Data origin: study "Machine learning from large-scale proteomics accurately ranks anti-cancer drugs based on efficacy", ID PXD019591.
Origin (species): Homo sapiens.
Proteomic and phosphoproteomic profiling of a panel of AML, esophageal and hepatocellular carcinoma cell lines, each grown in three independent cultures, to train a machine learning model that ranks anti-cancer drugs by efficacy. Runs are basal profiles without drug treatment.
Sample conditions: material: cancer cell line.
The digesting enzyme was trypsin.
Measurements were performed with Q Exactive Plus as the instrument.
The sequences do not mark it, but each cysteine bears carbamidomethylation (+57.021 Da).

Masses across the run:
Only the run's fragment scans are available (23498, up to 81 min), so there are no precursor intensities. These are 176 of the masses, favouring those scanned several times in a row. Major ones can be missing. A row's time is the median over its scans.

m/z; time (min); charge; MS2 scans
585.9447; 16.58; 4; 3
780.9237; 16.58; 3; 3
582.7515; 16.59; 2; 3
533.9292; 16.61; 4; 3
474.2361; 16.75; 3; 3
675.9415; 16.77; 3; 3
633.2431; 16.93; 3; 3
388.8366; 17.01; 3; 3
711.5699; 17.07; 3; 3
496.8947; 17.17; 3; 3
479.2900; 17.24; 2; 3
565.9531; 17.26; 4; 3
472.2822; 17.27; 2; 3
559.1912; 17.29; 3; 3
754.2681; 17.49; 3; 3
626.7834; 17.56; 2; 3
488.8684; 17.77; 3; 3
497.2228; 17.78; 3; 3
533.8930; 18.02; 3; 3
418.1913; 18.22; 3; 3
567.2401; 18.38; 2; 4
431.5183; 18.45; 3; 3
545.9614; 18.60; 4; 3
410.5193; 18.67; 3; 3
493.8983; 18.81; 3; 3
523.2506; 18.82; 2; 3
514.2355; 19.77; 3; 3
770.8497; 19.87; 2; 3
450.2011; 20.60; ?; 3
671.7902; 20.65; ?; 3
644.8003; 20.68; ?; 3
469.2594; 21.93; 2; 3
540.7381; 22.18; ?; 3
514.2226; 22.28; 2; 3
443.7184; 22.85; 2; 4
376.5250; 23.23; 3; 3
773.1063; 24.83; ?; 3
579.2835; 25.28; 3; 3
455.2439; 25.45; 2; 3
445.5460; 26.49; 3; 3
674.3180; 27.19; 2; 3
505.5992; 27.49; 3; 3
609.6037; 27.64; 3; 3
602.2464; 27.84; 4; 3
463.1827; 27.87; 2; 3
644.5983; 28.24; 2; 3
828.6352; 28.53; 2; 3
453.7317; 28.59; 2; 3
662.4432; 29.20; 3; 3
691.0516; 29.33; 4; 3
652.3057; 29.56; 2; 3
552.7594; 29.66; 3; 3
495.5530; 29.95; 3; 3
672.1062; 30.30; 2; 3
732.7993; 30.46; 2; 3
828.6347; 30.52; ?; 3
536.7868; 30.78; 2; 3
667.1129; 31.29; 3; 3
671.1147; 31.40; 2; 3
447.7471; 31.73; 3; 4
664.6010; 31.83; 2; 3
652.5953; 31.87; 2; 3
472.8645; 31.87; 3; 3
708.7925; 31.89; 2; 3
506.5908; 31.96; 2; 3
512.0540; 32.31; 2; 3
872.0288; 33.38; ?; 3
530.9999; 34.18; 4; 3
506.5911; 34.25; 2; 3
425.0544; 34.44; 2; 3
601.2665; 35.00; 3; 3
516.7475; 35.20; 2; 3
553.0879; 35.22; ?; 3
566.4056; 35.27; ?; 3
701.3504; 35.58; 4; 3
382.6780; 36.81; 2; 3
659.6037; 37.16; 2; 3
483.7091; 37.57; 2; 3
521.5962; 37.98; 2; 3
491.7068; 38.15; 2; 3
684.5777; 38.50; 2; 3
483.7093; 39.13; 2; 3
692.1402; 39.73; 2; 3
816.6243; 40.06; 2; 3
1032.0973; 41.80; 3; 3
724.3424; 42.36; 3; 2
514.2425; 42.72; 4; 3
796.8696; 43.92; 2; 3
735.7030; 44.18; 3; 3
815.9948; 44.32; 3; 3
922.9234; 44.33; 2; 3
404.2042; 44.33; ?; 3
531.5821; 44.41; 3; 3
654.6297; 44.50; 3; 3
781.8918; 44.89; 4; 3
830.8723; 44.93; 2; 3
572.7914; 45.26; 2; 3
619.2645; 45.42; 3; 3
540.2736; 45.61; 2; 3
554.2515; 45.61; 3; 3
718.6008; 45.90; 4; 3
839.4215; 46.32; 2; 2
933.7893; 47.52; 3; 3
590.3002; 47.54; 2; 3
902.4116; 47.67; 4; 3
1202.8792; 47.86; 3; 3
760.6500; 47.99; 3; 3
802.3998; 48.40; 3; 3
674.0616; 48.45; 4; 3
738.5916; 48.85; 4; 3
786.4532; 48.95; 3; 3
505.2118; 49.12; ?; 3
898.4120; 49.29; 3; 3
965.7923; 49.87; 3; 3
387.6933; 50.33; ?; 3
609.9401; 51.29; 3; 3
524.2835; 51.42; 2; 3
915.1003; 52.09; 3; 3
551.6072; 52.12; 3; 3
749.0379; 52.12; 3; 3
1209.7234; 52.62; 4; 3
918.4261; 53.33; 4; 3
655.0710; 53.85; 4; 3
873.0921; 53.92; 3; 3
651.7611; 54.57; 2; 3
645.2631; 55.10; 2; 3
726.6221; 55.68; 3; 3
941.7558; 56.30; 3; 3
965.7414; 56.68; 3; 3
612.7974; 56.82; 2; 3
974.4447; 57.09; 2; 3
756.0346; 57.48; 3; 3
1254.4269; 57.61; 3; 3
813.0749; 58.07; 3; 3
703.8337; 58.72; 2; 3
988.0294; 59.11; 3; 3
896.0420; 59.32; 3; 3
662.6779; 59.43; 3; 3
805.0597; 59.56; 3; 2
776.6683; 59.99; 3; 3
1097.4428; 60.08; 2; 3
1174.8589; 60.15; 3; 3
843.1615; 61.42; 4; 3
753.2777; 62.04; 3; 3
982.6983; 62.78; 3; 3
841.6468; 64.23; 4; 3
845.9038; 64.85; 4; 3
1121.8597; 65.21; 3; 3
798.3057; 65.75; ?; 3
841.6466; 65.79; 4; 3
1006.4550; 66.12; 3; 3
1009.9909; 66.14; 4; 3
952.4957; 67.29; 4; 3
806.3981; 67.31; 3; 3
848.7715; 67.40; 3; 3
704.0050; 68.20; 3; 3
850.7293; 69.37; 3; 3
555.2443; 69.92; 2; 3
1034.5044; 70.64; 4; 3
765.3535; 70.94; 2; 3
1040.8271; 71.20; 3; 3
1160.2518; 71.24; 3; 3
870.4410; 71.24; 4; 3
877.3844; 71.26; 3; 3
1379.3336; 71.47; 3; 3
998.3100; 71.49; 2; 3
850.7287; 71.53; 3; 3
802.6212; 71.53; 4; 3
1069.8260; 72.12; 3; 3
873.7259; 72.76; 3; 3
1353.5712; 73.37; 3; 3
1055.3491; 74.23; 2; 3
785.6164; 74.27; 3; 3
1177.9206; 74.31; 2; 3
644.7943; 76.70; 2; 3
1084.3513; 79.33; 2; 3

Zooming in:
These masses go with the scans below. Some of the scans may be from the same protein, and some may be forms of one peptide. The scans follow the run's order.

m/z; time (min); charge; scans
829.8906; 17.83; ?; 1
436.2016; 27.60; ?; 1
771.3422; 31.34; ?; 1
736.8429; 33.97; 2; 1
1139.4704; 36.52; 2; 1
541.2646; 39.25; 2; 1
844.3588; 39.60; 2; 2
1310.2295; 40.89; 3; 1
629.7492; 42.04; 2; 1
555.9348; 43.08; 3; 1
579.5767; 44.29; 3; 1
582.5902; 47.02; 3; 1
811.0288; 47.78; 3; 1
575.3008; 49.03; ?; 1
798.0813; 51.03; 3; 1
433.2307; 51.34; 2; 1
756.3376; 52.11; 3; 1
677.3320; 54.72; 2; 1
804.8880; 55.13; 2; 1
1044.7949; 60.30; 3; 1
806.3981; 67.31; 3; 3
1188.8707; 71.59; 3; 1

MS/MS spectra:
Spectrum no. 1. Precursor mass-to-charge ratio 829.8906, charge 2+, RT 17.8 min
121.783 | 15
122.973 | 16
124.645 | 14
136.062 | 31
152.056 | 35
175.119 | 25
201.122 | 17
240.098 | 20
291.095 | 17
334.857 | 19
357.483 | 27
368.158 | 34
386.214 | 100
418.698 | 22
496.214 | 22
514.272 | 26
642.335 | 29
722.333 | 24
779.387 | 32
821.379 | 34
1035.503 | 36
Peak labels:
y1: 175.119
y3: 386.214
y4: 514.272
y5: 642.335
y6: 779.387
y8: 1035.503
b2: 240.098
b3: 368.158
b4: 496.214
prec-NH3^2: 821.379
Peptide: [Gln->pyro-Glu]-QQQQQQQHQQPNR
Match confidence: 99%

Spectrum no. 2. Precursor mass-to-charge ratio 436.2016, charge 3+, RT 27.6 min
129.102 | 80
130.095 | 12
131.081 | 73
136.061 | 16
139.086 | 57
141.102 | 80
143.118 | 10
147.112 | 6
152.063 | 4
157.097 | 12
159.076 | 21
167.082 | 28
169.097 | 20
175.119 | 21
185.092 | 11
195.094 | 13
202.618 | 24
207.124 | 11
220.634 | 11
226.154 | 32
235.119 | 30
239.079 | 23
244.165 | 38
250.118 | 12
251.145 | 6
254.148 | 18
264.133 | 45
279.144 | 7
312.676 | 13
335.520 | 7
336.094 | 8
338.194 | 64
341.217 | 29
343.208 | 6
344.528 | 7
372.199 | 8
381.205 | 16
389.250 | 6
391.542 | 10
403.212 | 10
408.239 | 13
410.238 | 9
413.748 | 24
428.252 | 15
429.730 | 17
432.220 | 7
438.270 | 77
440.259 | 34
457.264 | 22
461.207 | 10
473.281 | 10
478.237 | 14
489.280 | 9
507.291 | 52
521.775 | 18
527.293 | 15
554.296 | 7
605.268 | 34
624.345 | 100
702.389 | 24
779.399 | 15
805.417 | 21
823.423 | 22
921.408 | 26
Peak labels:
y1: 175.119
y3: 343.208
y4: 440.259
y4^2: 220.634
y5: 527.293
y6: 624.345
y6^2: 312.676
y7^2: 381.205
y8^2: 429.730
y10^2: 521.775
y7-H2O^2: 372.199
b2-H3PO4: 167.082
b3-H3PO4: 264.133
Peptide: S[Phospho]PPSPHPSPPAR
Match confidence: 85%
Competing matches: SPPS[Phospho]PHPSPPAR (10%)
The site of the modification is ambiguous.

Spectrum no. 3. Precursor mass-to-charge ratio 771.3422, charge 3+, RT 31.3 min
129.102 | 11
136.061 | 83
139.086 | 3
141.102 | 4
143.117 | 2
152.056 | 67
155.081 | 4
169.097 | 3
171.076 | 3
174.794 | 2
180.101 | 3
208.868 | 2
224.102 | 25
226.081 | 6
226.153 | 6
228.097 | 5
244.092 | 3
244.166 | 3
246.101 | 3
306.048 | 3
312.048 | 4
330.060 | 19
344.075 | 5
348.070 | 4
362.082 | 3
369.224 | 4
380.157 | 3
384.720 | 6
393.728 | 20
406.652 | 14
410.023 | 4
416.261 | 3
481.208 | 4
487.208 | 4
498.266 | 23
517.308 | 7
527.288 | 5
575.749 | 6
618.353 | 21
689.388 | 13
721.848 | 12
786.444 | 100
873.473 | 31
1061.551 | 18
Peak labels:
y3: 416.261
y4: 517.308
y5: 618.353
y6: 689.388
y7: 786.444
y7^2: 393.728
y8: 873.473
y10: 1061.551
b6: 487.208
y7-H2O^2: 384.720
b3-H2O: 244.092
int(GHS[Phospho]-H2O): 344.075
int(GHS[Phospho]): 362.082
Peptide: SSSPGAGGGHS[Phospho]TSTSTSPATTLQR
Match confidence: 25%
Competing matches: SSSPGAGGGHSTS[Phospho]TSTSPATTLQR (20%); SSSPGAGGGHST[Phospho]STSTSPATTLQR (15%); SSS[Phospho]PGAGGGHSTSTSTSPATTLQR (15%); anything else (25%)
The site of the modification is ambiguous.

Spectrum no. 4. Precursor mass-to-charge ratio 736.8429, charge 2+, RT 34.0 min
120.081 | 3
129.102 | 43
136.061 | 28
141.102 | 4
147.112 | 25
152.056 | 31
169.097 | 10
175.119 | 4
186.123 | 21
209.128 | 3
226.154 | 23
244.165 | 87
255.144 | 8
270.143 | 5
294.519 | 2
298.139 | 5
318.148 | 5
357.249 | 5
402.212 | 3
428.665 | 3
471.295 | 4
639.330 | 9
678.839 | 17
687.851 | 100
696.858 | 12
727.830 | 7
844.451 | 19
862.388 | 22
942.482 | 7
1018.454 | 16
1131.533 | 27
Peak labels:
y1: 147.112
y2: 244.165
y3: 357.249
y4: 471.295
y8: 844.451
b2: 186.123
y1-H2O: 129.102
y2-H2O: 226.154
b2-NH3: 169.097
b3-H3PO4: 255.144
b4-H3PO4: 402.212
b8-H2O^2: 428.665
b10-H3PO4: 1018.454
b11-H3PO4: 1131.533
prec-H3PO4^2: 687.851
prec-H2O^2: 727.830
immonium F: 120.081
Peptide: KGS[Phospho]FEGTSQNLPK
Match confidence: 98%

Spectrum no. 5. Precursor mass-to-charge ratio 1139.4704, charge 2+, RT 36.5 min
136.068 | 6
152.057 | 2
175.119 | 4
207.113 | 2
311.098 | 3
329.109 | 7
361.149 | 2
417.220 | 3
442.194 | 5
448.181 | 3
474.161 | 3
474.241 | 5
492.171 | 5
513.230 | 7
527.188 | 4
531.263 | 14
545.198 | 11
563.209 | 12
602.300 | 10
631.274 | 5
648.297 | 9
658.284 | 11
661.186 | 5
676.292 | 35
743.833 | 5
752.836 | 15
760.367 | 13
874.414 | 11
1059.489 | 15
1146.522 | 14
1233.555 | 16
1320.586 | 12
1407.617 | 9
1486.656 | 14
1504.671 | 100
Peak labels:
y1: 175.119
y5: 417.220
y6: 474.241
y7: 531.263
y8: 602.300
y10: 760.367
y11: 874.414
y14: 1059.489
y15: 1146.522
y16: 1233.555
y17: 1320.586
y18: 1407.617
y19: 1504.671
y19^2: 752.836
b6: 661.186
y19-H2O: 1486.656
y19-H2O^2: 743.833
b4-H2O: 361.149
b5-H3PO4: 448.181
b6-H3PO4: 563.209
b7-H3PO4: 676.292
a2: 207.113
Peptide: AYSGS[Phospho]DLPSSSSGGANGTAGGGGGAR
Match confidence: 55%
Competing matches: AYS[Phospho]GSDLPSSSSGGANGTAGGGGGAR (45%)
The site of the modification is ambiguous.

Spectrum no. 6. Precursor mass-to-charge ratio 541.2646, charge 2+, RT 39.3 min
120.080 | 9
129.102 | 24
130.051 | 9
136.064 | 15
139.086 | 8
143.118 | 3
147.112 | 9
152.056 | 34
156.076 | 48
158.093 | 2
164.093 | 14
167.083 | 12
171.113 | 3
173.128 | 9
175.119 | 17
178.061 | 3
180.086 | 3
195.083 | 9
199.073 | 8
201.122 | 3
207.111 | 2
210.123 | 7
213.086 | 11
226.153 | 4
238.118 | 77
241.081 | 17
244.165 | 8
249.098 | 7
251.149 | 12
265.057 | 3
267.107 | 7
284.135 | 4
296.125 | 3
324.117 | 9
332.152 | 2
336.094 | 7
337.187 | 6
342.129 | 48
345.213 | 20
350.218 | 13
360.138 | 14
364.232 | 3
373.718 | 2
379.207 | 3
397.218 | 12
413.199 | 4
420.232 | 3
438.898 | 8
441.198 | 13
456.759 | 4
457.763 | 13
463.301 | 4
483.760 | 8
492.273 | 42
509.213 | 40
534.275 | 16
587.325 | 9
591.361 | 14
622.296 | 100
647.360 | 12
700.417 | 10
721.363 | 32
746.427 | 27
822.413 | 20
Peak labels:
y1: 156.076
y2: 284.135
y3: 397.218
y4: 534.275
y5: 647.360
y6: 746.427
y6^2: 373.718
y8^2: 457.763
b2: 265.057
b3: 336.094
y2-NH3: 267.107
y3-H2O: 379.207
b2-H3PO4: 167.083
b3-H3PO4: 238.118
b4-H3PO4: 337.187
b6-H3PO4: 587.325
b7-H3PO4: 700.417
prec-H3PO4^2: 492.273
int(VLH): 350.218
int(LHL): 364.232
int(VLHL): 463.301
Peptide: S[Phospho]PAVLHLQH
Match confidence: 99%

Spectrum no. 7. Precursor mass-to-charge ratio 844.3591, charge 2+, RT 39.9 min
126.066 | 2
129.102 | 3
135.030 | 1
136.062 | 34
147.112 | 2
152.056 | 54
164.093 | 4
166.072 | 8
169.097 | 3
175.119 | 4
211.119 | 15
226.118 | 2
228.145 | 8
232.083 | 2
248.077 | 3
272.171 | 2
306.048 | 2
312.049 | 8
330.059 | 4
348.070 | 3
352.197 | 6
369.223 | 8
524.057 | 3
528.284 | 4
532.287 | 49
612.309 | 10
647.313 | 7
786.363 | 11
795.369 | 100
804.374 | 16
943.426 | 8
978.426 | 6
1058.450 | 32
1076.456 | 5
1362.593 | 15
Peak labels:
y1: 175.119
y2: 272.171
y3: 369.223
y4: 532.287
y5: 647.313
b2: 228.145
b6: 612.309
y3-NH3: 352.197
y8-H3PO4: 978.426
y12-H3PO4: 1362.593
b2-NH3: 211.119
b9-H3PO4: 943.426
b10-H3PO4: 1058.450
prec-H3PO4^2: 795.369
int(PA): 169.097
Peptide: ARPATDS[Phospho]FDDYPPR
Match confidence: 99%

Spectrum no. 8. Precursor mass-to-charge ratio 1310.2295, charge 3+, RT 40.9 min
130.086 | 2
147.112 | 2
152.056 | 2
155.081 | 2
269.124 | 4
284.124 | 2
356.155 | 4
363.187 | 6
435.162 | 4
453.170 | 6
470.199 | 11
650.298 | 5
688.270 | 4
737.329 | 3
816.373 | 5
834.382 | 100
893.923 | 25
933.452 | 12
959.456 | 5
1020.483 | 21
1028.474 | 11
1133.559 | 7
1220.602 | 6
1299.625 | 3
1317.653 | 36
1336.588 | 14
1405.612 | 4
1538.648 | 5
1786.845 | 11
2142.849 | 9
Peak labels:
y1: 147.112
y3: 363.187
y6: 650.298
y7: 737.329
y8: 834.382
y9: 933.452
y10: 1020.483
y11: 1133.559
y12: 1220.602
y13: 1317.653
y18: 1786.845
y18^2: 893.923
b9: 959.456
b12: 1336.588
b14: 1538.648
b20: 2142.849
y1-NH3: 130.086
y8-H2O: 816.373
b3-H2O: 284.124
b10-H3PO4: 1028.474
b13-H2O: 1405.612
int(PG): 155.081
int(PGN): 269.124
int(PGNS): 356.155
int(PGNSN): 470.199
Peptide: AETASQSQRS[Phospho]PISDNSGCDAPGNSNPSLSVPSSAESEK
Match confidence: 75%
Competing matches: anything else (25%)

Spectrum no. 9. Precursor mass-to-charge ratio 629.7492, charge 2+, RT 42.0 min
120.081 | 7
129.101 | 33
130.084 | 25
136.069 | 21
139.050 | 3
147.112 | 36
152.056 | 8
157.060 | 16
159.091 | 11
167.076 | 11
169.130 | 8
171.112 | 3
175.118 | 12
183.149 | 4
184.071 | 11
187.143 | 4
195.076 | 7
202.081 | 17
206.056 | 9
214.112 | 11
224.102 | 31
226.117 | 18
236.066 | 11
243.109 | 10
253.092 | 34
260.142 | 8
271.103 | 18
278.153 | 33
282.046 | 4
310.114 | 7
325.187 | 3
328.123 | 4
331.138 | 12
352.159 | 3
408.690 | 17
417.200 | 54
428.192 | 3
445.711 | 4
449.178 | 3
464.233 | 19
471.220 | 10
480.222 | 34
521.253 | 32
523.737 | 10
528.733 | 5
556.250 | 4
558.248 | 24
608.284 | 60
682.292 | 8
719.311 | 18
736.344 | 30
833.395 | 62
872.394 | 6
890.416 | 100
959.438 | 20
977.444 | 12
Peak labels:
y1: 147.112
y2: 278.153
y3: 464.233
y4: 521.253
y5: 608.284
y6: 736.344
y7: 833.395
y7^2: 417.200
y8: 890.416
y8^2: 445.711
y9: 977.444
b2: 282.046
y1-H2O: 129.101
y1-NH3: 130.084
y2-H2O: 260.142
y6-NH3: 719.311
y7-NH3^2: 408.690
y9-H2O: 959.438
y9-H2O^2: 480.222
y10-H3PO4^2: 523.737
b2-H3PO4: 184.071
b3-H3PO4: 271.103
b4-H3PO4: 328.123
int(PQ): 226.117
int(SGW): 331.138
int(PQSGW): 556.250
immonium W: 159.091
Peptide: NS[Phospho]SGPQSGWMK
Match confidence: 50%
Competing matches: NSS[Phospho]GPQSGWMK (50%)
The site of the modification is ambiguous.

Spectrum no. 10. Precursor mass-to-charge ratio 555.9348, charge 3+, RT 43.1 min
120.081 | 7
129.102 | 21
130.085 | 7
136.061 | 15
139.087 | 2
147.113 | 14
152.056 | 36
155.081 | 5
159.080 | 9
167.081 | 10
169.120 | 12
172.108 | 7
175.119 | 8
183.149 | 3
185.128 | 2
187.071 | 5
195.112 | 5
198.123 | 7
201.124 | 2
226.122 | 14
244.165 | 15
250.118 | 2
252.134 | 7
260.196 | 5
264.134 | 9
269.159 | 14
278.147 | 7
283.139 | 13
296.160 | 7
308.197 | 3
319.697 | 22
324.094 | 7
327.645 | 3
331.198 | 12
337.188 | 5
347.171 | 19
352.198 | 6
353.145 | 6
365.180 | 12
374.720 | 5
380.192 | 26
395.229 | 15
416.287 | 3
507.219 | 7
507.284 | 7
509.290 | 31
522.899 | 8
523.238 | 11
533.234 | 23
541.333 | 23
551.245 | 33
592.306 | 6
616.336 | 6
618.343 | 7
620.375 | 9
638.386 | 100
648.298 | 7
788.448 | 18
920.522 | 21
Peak labels:
y1: 147.113
y2: 244.165
y3: 331.198
y5: 541.333
y6: 638.386
y6^2: 319.697
y9: 920.522
y10^2: 509.290
b2: 187.071
y1-H2O: 129.102
y1-NH3: 130.085
y6-H2O: 620.375
y7-H2O^2: 374.720
b4-H3PO4: 353.145
b6-H3PO4: 551.245
b7-H3PO4: 648.298
int(PG): 155.081
int(PP): 195.112
int(IS): 201.124
int(PPG): 252.134
int(PPT-H2O): 278.147
int(PGQ): 283.139
int(PPT): 296.160
int(PPI): 308.197
int(PPGQ): 380.192
int(PPIS): 395.229
Peptide: GES[Phospho]PPTPPGQPPISPK
Match confidence: 80%
Competing matches: GESPPT[Phospho]PPGQPPISPK (15%)
The site of the modification is ambiguous.

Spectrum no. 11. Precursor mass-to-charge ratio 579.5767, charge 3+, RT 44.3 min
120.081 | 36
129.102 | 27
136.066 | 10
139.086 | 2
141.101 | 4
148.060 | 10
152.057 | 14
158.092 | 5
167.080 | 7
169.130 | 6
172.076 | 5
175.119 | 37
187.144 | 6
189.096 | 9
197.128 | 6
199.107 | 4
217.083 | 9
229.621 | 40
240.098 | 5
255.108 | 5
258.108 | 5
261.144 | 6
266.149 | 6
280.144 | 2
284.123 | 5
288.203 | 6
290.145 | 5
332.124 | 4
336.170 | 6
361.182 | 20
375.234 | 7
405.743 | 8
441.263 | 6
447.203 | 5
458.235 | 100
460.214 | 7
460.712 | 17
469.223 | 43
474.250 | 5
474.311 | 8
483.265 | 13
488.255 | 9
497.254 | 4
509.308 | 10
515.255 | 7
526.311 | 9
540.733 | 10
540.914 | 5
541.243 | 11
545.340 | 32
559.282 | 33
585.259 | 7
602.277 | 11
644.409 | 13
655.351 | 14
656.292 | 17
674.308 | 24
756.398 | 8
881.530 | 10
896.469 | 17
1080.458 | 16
Peak labels:
y1: 175.119
y2: 290.145
y3: 361.182
y4: 458.235
y4^2: 229.621
y5: 559.282
y5^2: 280.144
y6: 674.308
b5: 602.277
y1-NH3: 158.092
b2-NH3: 199.107
b9-H3PO4: 1080.458
b9-H3PO4^2: 540.733
int(SE): 217.083
int(EQ-H2O): 240.098
int(EQ): 258.108
int(PAD): 284.123
immonium F: 120.081
Peptide: KSEQEFS[Phospho]FDTPADR
Match confidence: 98%

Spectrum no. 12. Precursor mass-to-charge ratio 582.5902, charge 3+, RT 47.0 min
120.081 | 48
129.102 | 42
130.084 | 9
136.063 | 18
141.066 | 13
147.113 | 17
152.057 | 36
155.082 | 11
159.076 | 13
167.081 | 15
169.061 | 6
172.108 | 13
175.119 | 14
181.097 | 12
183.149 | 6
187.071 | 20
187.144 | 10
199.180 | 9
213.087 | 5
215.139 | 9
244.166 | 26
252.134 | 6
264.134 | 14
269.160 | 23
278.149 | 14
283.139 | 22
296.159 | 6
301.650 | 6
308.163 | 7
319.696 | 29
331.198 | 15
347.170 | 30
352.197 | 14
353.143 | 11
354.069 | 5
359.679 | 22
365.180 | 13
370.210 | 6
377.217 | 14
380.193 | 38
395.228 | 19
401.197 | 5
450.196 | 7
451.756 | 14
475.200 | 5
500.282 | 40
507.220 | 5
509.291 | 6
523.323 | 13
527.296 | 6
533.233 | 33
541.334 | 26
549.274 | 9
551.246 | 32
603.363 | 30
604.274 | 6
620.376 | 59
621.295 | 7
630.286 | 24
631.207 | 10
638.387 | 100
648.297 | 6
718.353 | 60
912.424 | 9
Peak labels:
y1: 147.113
y2: 244.166
y5: 621.295
y6: 718.353
y6^2: 359.679
y10^2: 549.274
b2: 187.071
b3: 354.069
y1-H2O: 129.102
y1-NH3: 130.084
y4-NH3: 507.220
y5-H3PO4: 523.323
y5-NH3: 604.274
y6-H3PO4: 620.376
y9-H3PO4^2: 451.756
y10-H3PO4^2: 500.282
b2-H2O: 169.061
b4-H3PO4: 353.143
b5-H3PO4: 450.196
b6-H3PO4: 551.246
b6-H2O: 631.207
b7-H3PO4: 648.297
a2: 159.076
int(PPG): 252.134
int(PPT-H2O): 278.149
int(PGQ): 283.139
int(PPT): 296.159
int(PPGQ): 380.193
Peptide: GES[Phospho]PPTPPGQPPIS[Phospho]PK
Match confidence: 95%

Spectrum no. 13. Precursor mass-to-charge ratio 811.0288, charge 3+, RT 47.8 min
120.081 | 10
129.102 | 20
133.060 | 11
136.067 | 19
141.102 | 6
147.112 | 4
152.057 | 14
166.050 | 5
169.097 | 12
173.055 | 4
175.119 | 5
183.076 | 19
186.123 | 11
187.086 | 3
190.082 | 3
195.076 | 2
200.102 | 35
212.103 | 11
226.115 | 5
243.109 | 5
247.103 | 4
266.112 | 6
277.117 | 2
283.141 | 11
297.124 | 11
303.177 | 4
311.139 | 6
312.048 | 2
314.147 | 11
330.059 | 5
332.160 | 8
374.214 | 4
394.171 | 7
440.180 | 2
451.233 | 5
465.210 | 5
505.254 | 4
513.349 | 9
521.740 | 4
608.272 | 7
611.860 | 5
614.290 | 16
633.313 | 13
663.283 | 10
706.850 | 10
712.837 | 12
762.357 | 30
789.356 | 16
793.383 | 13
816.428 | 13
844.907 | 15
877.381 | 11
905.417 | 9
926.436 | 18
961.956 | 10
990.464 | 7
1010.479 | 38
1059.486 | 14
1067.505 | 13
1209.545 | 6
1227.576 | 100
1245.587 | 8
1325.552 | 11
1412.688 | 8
Peak labels:
y1: 175.119
y3: 303.177
y4: 374.214
y5: 505.254
y7: 633.313
y8: 762.357
y9: 877.381
y10: 990.464
y13: 1325.552
y13^2: 663.283
b2: 200.102
b3: 314.147
y13-H3PO4: 1227.576
y13-H3PO4^2: 614.290
y15-H3PO4: 1412.688
y15-H3PO4^2: 706.850
y17-H3PO4^2: 844.907
y18-H3PO4^2: 926.436
y19-H3PO4^2: 961.956
y20-H3PO4^2: 1010.479
y21-H3PO4^2: 1067.505
b2-NH3: 183.076
b4-NH3: 394.171
b5-NH3: 465.210
int(PA-CO): 141.102
int(PA): 169.097
int(GK): 186.123
int(NP): 212.103
int(QN): 243.109
int(FE): 277.117
int(NPA): 283.141
int(YF): 311.139
int(PAY): 332.160
int(YFE): 440.180
int(PAYFE): 608.272
immonium F: 120.081
Peptide: AQNPAYFEGKPAS[Phospho]LDEGAMAGAR
Match confidence: 99%

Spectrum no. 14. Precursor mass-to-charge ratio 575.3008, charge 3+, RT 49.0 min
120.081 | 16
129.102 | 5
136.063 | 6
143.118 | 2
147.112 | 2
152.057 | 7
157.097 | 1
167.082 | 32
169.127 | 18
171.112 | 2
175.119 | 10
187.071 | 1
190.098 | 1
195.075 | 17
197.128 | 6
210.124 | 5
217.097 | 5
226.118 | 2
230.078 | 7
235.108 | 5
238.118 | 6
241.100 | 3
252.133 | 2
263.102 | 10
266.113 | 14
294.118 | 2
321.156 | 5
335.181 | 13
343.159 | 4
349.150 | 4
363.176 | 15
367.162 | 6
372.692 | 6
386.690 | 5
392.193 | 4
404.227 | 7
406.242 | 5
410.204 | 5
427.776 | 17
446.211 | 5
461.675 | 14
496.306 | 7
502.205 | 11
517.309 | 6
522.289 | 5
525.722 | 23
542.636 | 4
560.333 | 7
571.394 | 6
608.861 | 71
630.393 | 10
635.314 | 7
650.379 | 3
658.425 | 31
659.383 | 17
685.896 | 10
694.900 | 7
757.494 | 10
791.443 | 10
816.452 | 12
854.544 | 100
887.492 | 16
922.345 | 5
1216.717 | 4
Peak labels:
y1: 175.119
y5: 571.394
y6: 658.425
y7: 757.494
y8: 854.544
y8^2: 427.776
y9^2: 496.306
y11^2: 560.333
y12: 1216.717
y12^2: 608.861
y13^2: 659.383
y14^2: 694.900
y13-H2O^2: 650.379
y14-H2O^2: 685.896
b3-H3PO4: 238.118
b5-H3PO4: 410.204
b8-H3PO4: 635.314
b9-H3PO4^2: 386.690
prec-H3PO4^3: 542.636
int(GL-CO): 143.118
int(GL): 171.112
int(PV): 197.128
int(PAG): 226.118
int(PAGH): 363.176
Peptide: AS[Phospho]PATPAGHPVSGLLLR
Match confidence: 90%
Competing matches: ASPAT[Phospho]PAGHPVSGLLLR (5%)
The site of the modification is ambiguous.

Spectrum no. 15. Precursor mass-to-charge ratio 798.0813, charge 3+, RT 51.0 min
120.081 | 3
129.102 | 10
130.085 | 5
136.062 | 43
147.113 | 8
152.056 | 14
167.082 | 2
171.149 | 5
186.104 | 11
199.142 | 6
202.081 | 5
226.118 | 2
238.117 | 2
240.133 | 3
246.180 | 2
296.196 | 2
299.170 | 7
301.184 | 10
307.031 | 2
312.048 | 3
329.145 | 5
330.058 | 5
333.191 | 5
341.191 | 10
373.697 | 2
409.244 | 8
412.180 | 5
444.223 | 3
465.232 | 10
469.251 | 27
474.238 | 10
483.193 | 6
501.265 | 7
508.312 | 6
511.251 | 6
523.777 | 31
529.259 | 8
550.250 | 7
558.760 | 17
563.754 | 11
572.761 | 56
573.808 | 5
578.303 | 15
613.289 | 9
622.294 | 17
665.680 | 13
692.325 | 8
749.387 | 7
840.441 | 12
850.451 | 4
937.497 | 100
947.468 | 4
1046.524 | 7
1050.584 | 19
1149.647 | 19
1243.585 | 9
Peak labels:
y1: 147.113
y2: 246.180
y3: 409.244
y4: 508.312
y8: 840.441
y9: 937.497
y9^2: 469.251
y10: 1050.584
y11: 1149.647
b3: 341.191
b11^2: 572.761
b12: 1243.585
b12^2: 622.294
y1-H2O: 129.102
y1-NH3: 130.085
b2-H2O: 167.082
b6-H3PO4: 578.303
b8-H3PO4^2: 373.697
b10-H3PO4: 947.468
b10-H3PO4^2: 474.238
b11-H3PO4^2: 523.777
b11-H2O^2: 563.754
b12-H2O^2: 613.289
int(VV-CO): 171.149
int(VV): 199.142
int(SN): 202.081
int(PSGS): 329.145
int(PSGSTV): 529.259
Peptide: SPRPAS[Phospho]PASNVVVLPSGSTVYVK
Match confidence: 75%
Competing matches: S[Phospho]PRPASPASNVVVLPSGSTVYVK (15%); SPRPASPAS[Phospho]NVVVLPSGSTVYVK (10%)
The site of the modification is ambiguous.

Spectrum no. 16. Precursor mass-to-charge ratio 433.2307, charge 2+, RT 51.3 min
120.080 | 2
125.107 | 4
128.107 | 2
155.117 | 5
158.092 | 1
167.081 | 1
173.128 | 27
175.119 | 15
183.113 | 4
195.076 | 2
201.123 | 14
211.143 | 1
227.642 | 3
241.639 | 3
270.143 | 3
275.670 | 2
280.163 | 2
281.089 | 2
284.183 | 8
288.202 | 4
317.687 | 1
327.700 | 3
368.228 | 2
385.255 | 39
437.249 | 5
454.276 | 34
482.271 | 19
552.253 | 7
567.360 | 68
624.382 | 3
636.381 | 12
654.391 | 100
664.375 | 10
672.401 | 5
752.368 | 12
Peak labels:
y1: 175.119
y2: 288.202
y3: 385.255
y4: 552.253
y6: 752.368
b2: 201.123
y1-NH3: 158.092
y3-NH3: 368.228
y4-H3PO4: 454.276
y4-H3PO4^2: 227.642
y5-H3PO4: 567.360
y5-H3PO4^2: 284.183
y6-H3PO4: 654.391
y6-H3PO4^2: 327.700
b2-H2O: 183.113
a2: 173.128
int(PL): 211.143
int(LS[Phospho]): 281.089
Peptide: LSLS[Phospho]PLR
Match confidence: 99%

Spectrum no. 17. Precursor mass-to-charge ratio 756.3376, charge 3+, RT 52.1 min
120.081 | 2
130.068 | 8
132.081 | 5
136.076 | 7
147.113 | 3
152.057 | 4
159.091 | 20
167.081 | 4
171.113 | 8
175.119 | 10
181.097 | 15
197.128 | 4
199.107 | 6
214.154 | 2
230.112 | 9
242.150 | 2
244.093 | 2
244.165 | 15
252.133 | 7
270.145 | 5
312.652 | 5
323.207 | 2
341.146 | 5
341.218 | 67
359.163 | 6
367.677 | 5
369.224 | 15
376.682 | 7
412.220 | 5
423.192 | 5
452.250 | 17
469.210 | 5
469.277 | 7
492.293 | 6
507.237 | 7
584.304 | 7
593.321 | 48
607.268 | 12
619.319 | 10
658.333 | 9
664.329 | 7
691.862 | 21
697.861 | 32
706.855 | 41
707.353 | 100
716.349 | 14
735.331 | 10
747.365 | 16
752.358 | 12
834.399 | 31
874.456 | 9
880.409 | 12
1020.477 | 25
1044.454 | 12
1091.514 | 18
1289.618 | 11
Peak labels:
y1: 147.113
y2: 244.165
y3: 341.218
y3^2: 171.113
y4: 469.277
y5: 584.304
y6: 747.365
y7: 834.399
y8: 1020.477
y9: 1091.514
y11: 1289.618
b2: 230.112
y3-H2O: 323.207
y4-NH3: 452.250
b4-H3PO4: 412.220
b7-H3PO4: 752.358
b8-H3PO4: 880.409
int(PTA-H2O): 252.133
int(PTA): 270.145
int(PDQ): 341.146
immonium Y: 136.076
immonium W: 159.091
Peptide: QTLS[Phospho]PDQQPTAWSYDQPPK
Match confidence: 95%

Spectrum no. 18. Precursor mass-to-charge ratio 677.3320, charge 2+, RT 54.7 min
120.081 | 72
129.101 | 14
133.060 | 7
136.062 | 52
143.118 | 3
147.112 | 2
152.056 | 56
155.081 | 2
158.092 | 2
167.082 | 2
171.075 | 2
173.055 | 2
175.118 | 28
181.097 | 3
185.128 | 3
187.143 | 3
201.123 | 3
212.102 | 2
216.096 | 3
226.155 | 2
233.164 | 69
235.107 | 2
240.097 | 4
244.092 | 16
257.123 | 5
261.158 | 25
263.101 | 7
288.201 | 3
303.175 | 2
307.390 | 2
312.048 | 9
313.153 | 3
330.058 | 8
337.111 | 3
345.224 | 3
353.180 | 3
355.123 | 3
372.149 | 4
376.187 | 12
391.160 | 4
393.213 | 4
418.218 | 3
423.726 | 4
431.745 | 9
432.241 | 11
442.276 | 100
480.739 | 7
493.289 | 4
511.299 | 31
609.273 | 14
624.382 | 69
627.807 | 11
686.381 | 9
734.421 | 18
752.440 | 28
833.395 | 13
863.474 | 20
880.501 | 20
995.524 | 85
Peak labels:
y1: 175.118
y2: 288.201
y3: 345.224
y4: 442.276
y5: 609.273
b2: 261.158
b3: 376.187
y1-NH3: 158.092
y5-H3PO4: 511.299
y6-H3PO4: 624.382
y7-H3PO4: 752.440
y7-NH3: 833.395
y8-H3PO4: 880.501
y8-H2O^2: 480.739
y9-H3PO4: 995.524
a2: 233.164
int(PG): 155.081
int(DQ-CO): 216.096
int(FD-CO): 235.107
int(DQ): 244.092
int(QQ): 257.123
int(FD): 263.101
int(DQQ): 372.149
int(FDQ): 391.160
immonium F: 120.081
Peptide: LFDQQLS[Phospho]PGLR
Match confidence: 99%

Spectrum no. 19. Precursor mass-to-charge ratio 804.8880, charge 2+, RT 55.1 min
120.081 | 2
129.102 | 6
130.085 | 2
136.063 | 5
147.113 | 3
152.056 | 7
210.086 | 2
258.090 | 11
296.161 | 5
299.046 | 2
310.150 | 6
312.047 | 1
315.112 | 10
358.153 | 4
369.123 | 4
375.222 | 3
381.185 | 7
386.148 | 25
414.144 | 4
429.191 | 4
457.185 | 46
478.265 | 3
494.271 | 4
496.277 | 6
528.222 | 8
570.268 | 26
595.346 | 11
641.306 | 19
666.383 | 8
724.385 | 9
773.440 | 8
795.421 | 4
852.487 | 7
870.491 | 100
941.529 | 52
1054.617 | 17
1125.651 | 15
Peak labels:
y1: 147.113
y3: 375.222
y7: 773.440
y8: 870.491
y9: 941.529
y10: 1054.617
y11: 1125.651
b2: 299.046
y1-H2O: 129.102
y1-NH3: 130.085
y8-H2O: 852.487
b3-H3PO4: 258.090
b4-H3PO4: 315.112
b5-H3PO4: 386.148
b6-H3PO4: 457.185
b7-H3PO4: 570.268
b8-H3PO4: 641.306
int(PPT): 296.161
int(PPTSL): 496.277
int(PPTSLV): 595.346
Peptide: S[Phospho]MGGAAIAPPTSLVEK
Match confidence: 99%

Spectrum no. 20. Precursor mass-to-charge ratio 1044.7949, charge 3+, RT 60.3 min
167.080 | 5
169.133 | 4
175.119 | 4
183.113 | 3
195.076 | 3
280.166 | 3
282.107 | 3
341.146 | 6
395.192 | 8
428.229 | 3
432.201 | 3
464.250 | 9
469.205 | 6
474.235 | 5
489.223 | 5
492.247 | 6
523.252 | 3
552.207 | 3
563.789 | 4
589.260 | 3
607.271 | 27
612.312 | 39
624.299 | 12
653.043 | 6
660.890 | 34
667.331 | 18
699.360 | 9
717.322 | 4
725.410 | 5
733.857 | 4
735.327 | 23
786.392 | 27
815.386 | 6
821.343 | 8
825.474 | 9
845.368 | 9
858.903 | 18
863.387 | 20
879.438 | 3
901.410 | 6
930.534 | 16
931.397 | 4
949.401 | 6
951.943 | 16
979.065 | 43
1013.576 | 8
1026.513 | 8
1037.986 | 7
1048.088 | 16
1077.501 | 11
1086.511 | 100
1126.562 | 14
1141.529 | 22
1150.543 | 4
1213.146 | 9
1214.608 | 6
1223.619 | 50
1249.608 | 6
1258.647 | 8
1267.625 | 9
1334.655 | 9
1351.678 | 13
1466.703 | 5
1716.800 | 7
Peak labels:
y1: 175.119
y3: 432.201
y4: 489.223
y6: 699.360
y7: 786.392
y8: 901.410
y10: 1126.562
y10^2: 563.789
y11: 1223.619
y11^2: 612.312
y12: 1351.678
y13: 1466.703
y13^2: 733.857
y14^2: 815.386
y15: 1716.800
y15^2: 858.903
y16^2: 951.943
y18^2: 1037.986
y19^2: 1086.511
y20^2: 1150.543
y12-NH3: 1334.655
y12-H2O^2: 667.331
y19-H2O^2: 1077.501
y20-H2O^2: 1141.529
b2-H2O: 195.076
b4-H3PO4: 395.192
b5-H3PO4: 492.247
b6-H3PO4: 607.271
b7-H3PO4: 735.327
b8-H3PO4: 863.387
int(PDQ): 341.146
int(PDQQ): 469.205
int(WSYD): 552.207
Peptide: [Gln->pyro-Glu]-QTLS[Phospho]PDQQPTAWSYDQPPKDSPLGPCR
Match confidence: 90%
Competing matches: [Gln->pyro-Glu]-QT[Phospho]LSPDQQPTAWSYDQPPKDSPLGPCR (10%)
The site of the modification is ambiguous.

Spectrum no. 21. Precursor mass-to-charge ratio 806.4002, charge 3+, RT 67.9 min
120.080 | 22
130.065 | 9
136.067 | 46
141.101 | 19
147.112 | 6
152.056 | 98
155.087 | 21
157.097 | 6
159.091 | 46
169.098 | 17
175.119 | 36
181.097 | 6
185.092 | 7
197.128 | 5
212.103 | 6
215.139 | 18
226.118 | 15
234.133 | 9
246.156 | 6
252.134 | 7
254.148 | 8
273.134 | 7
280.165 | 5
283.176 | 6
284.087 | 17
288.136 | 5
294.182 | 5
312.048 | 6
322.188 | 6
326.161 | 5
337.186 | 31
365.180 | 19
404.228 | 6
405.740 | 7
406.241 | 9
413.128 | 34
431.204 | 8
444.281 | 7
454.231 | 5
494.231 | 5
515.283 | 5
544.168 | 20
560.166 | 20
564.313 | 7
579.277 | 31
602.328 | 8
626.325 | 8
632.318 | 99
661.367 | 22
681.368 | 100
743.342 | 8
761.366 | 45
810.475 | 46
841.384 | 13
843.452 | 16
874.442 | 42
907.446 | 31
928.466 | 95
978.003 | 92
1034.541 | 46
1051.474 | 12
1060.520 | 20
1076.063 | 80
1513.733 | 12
Peak labels:
y1: 175.119
y2: 246.156
y4: 404.228
y6: 632.318
y7: 761.366
y8: 874.442
y9: 1060.520
y14: 1513.733
y16^2: 928.466
y17^2: 978.003
y18^2: 1034.541
b2: 169.098
y7-H2O: 743.342
y19-H3PO4^2: 1076.063
b3-H3PO4: 252.134
a2: 141.101
int(PGG): 212.103
int(PGGEL): 454.231
immonium W: 159.091
Peptide: APT[Phospho]LVWRPGGELWIEPMGTAR
Match confidence: 99%

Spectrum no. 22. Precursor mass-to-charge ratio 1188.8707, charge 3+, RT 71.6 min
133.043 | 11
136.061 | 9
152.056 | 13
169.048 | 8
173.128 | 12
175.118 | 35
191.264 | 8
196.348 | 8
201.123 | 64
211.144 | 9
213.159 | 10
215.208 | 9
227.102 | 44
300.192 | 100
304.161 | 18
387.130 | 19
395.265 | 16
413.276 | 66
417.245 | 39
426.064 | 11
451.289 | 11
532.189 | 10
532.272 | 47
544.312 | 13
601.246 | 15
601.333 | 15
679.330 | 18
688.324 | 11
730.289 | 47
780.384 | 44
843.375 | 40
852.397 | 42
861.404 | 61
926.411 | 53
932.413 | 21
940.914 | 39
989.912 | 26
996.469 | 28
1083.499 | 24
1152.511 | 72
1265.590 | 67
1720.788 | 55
Peak labels:
y1: 175.118
y2: 304.161
y3: 417.245
y4: 532.272
y5: 679.330
y6: 780.384
y8: 996.469
y9: 1083.499
y16^2: 989.912
b2: 201.123
b3: 300.192
b4: 413.276
b5: 544.312
y10-H3PO4: 1152.511
y11-H3PO4: 1265.590
y15-H3PO4: 1720.788
y16-H3PO4^2: 940.914
b4-H2O: 395.265
a2: 173.128
int(LV): 213.159
int(PE): 227.102
int(CPE): 387.130
int(PESSAE): 601.246
immonium C(cam): 133.043
Peptide: SLVLMPESSAEEITVCPETQLS[Phospho]SSETFDLER
Match confidence: 95%

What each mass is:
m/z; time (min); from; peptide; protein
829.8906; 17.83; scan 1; [Gln->pyro-Glu]-QQQQQQQHQQPNR; GIGYF2
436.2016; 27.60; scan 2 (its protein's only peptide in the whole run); S[Phospho]PPSPHPSPPAR (site uncertain); CNTLN (rests on one peptide)
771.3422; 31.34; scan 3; SSSPGAGGGHS[Phospho]TSTSTSPATTLQR (only a guess); IQSEC2, if the peptide is right
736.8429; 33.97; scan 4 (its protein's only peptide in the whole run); KGS[Phospho]FEGTSQNLPK; ZCCHC9 (rests on one peptide)
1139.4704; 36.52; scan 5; AYSGS[Phospho]DLPSSSSGGANGTAGGGGGAR (site uncertain); ZNRF2
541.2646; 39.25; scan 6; S[Phospho]PAVLHLQH; INPP5D
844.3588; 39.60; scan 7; ARPATDS[Phospho]FDDYPPR; EIF4B
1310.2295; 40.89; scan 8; AETASQSQRS[Phospho]PISDNSGCDAPGNSNPSLSVPSSAESEK (uncertain); SCAF11, if the peptide is right
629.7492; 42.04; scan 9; NS[Phospho]SGPQSGWMK (site uncertain); SCAF11
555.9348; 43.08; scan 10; GES[Phospho]PPTPPGQPPISPK (site uncertain); INPP5D
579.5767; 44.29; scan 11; KSEQEFS[Phospho]FDTPADR; SCAF11
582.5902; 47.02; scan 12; GES[Phospho]PPTPPGQPPIS[Phospho]PK; INPP5D
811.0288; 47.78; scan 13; AQNPAYFEGKPAS[Phospho]LDEGAMAGAR; IQSEC2
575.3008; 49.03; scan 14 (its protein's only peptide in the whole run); AS[Phospho]PATPAGHPVSGLLLR (site uncertain); FBRSL1 (rests on one peptide)
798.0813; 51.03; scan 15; SPRPAS[Phospho]PASNVVVLPSGSTVYVK (site uncertain); EMSY
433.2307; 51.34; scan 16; LSLS[Phospho]PLR; MAP1S
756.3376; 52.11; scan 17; QTLS[Phospho]PDQQPTAWSYDQPPK; INPP5D
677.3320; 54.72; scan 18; LFDQQLS[Phospho]PGLR; INPP5D
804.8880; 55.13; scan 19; S[Phospho]MGGAAIAPPTSLVEK; RBM17
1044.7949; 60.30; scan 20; [Gln->pyro-Glu]-QTLS[Phospho]PDQQPTAWSYDQPPKDSPLGPCR (site uncertain); INPP5D
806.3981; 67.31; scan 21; APT[Phospho]LVWRPGGELWIEPMGTAR; C16orf54
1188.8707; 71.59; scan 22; SLVLMPESSAEEITVCPETQLS[Phospho]SSETFDLER; UIMC1

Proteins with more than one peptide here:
- Scans 6, 10, 12, 17, 18 and 20: 5 peptides of Phosphatidylinositol 3,4,5-trisphosphate 5-phosphatase 1 (INPP5D, Q92835). These scans cover residues 237-247, 931-973 and 1147-1155 of its 1189 residues.
- Scans 9 and 11: 2 peptides of Protein SCAF11 (SCAF11, Q99590). These scans cover residues 1126-1139 and 1168-1178 of its 1463 residues. Scan 8 may belong here too.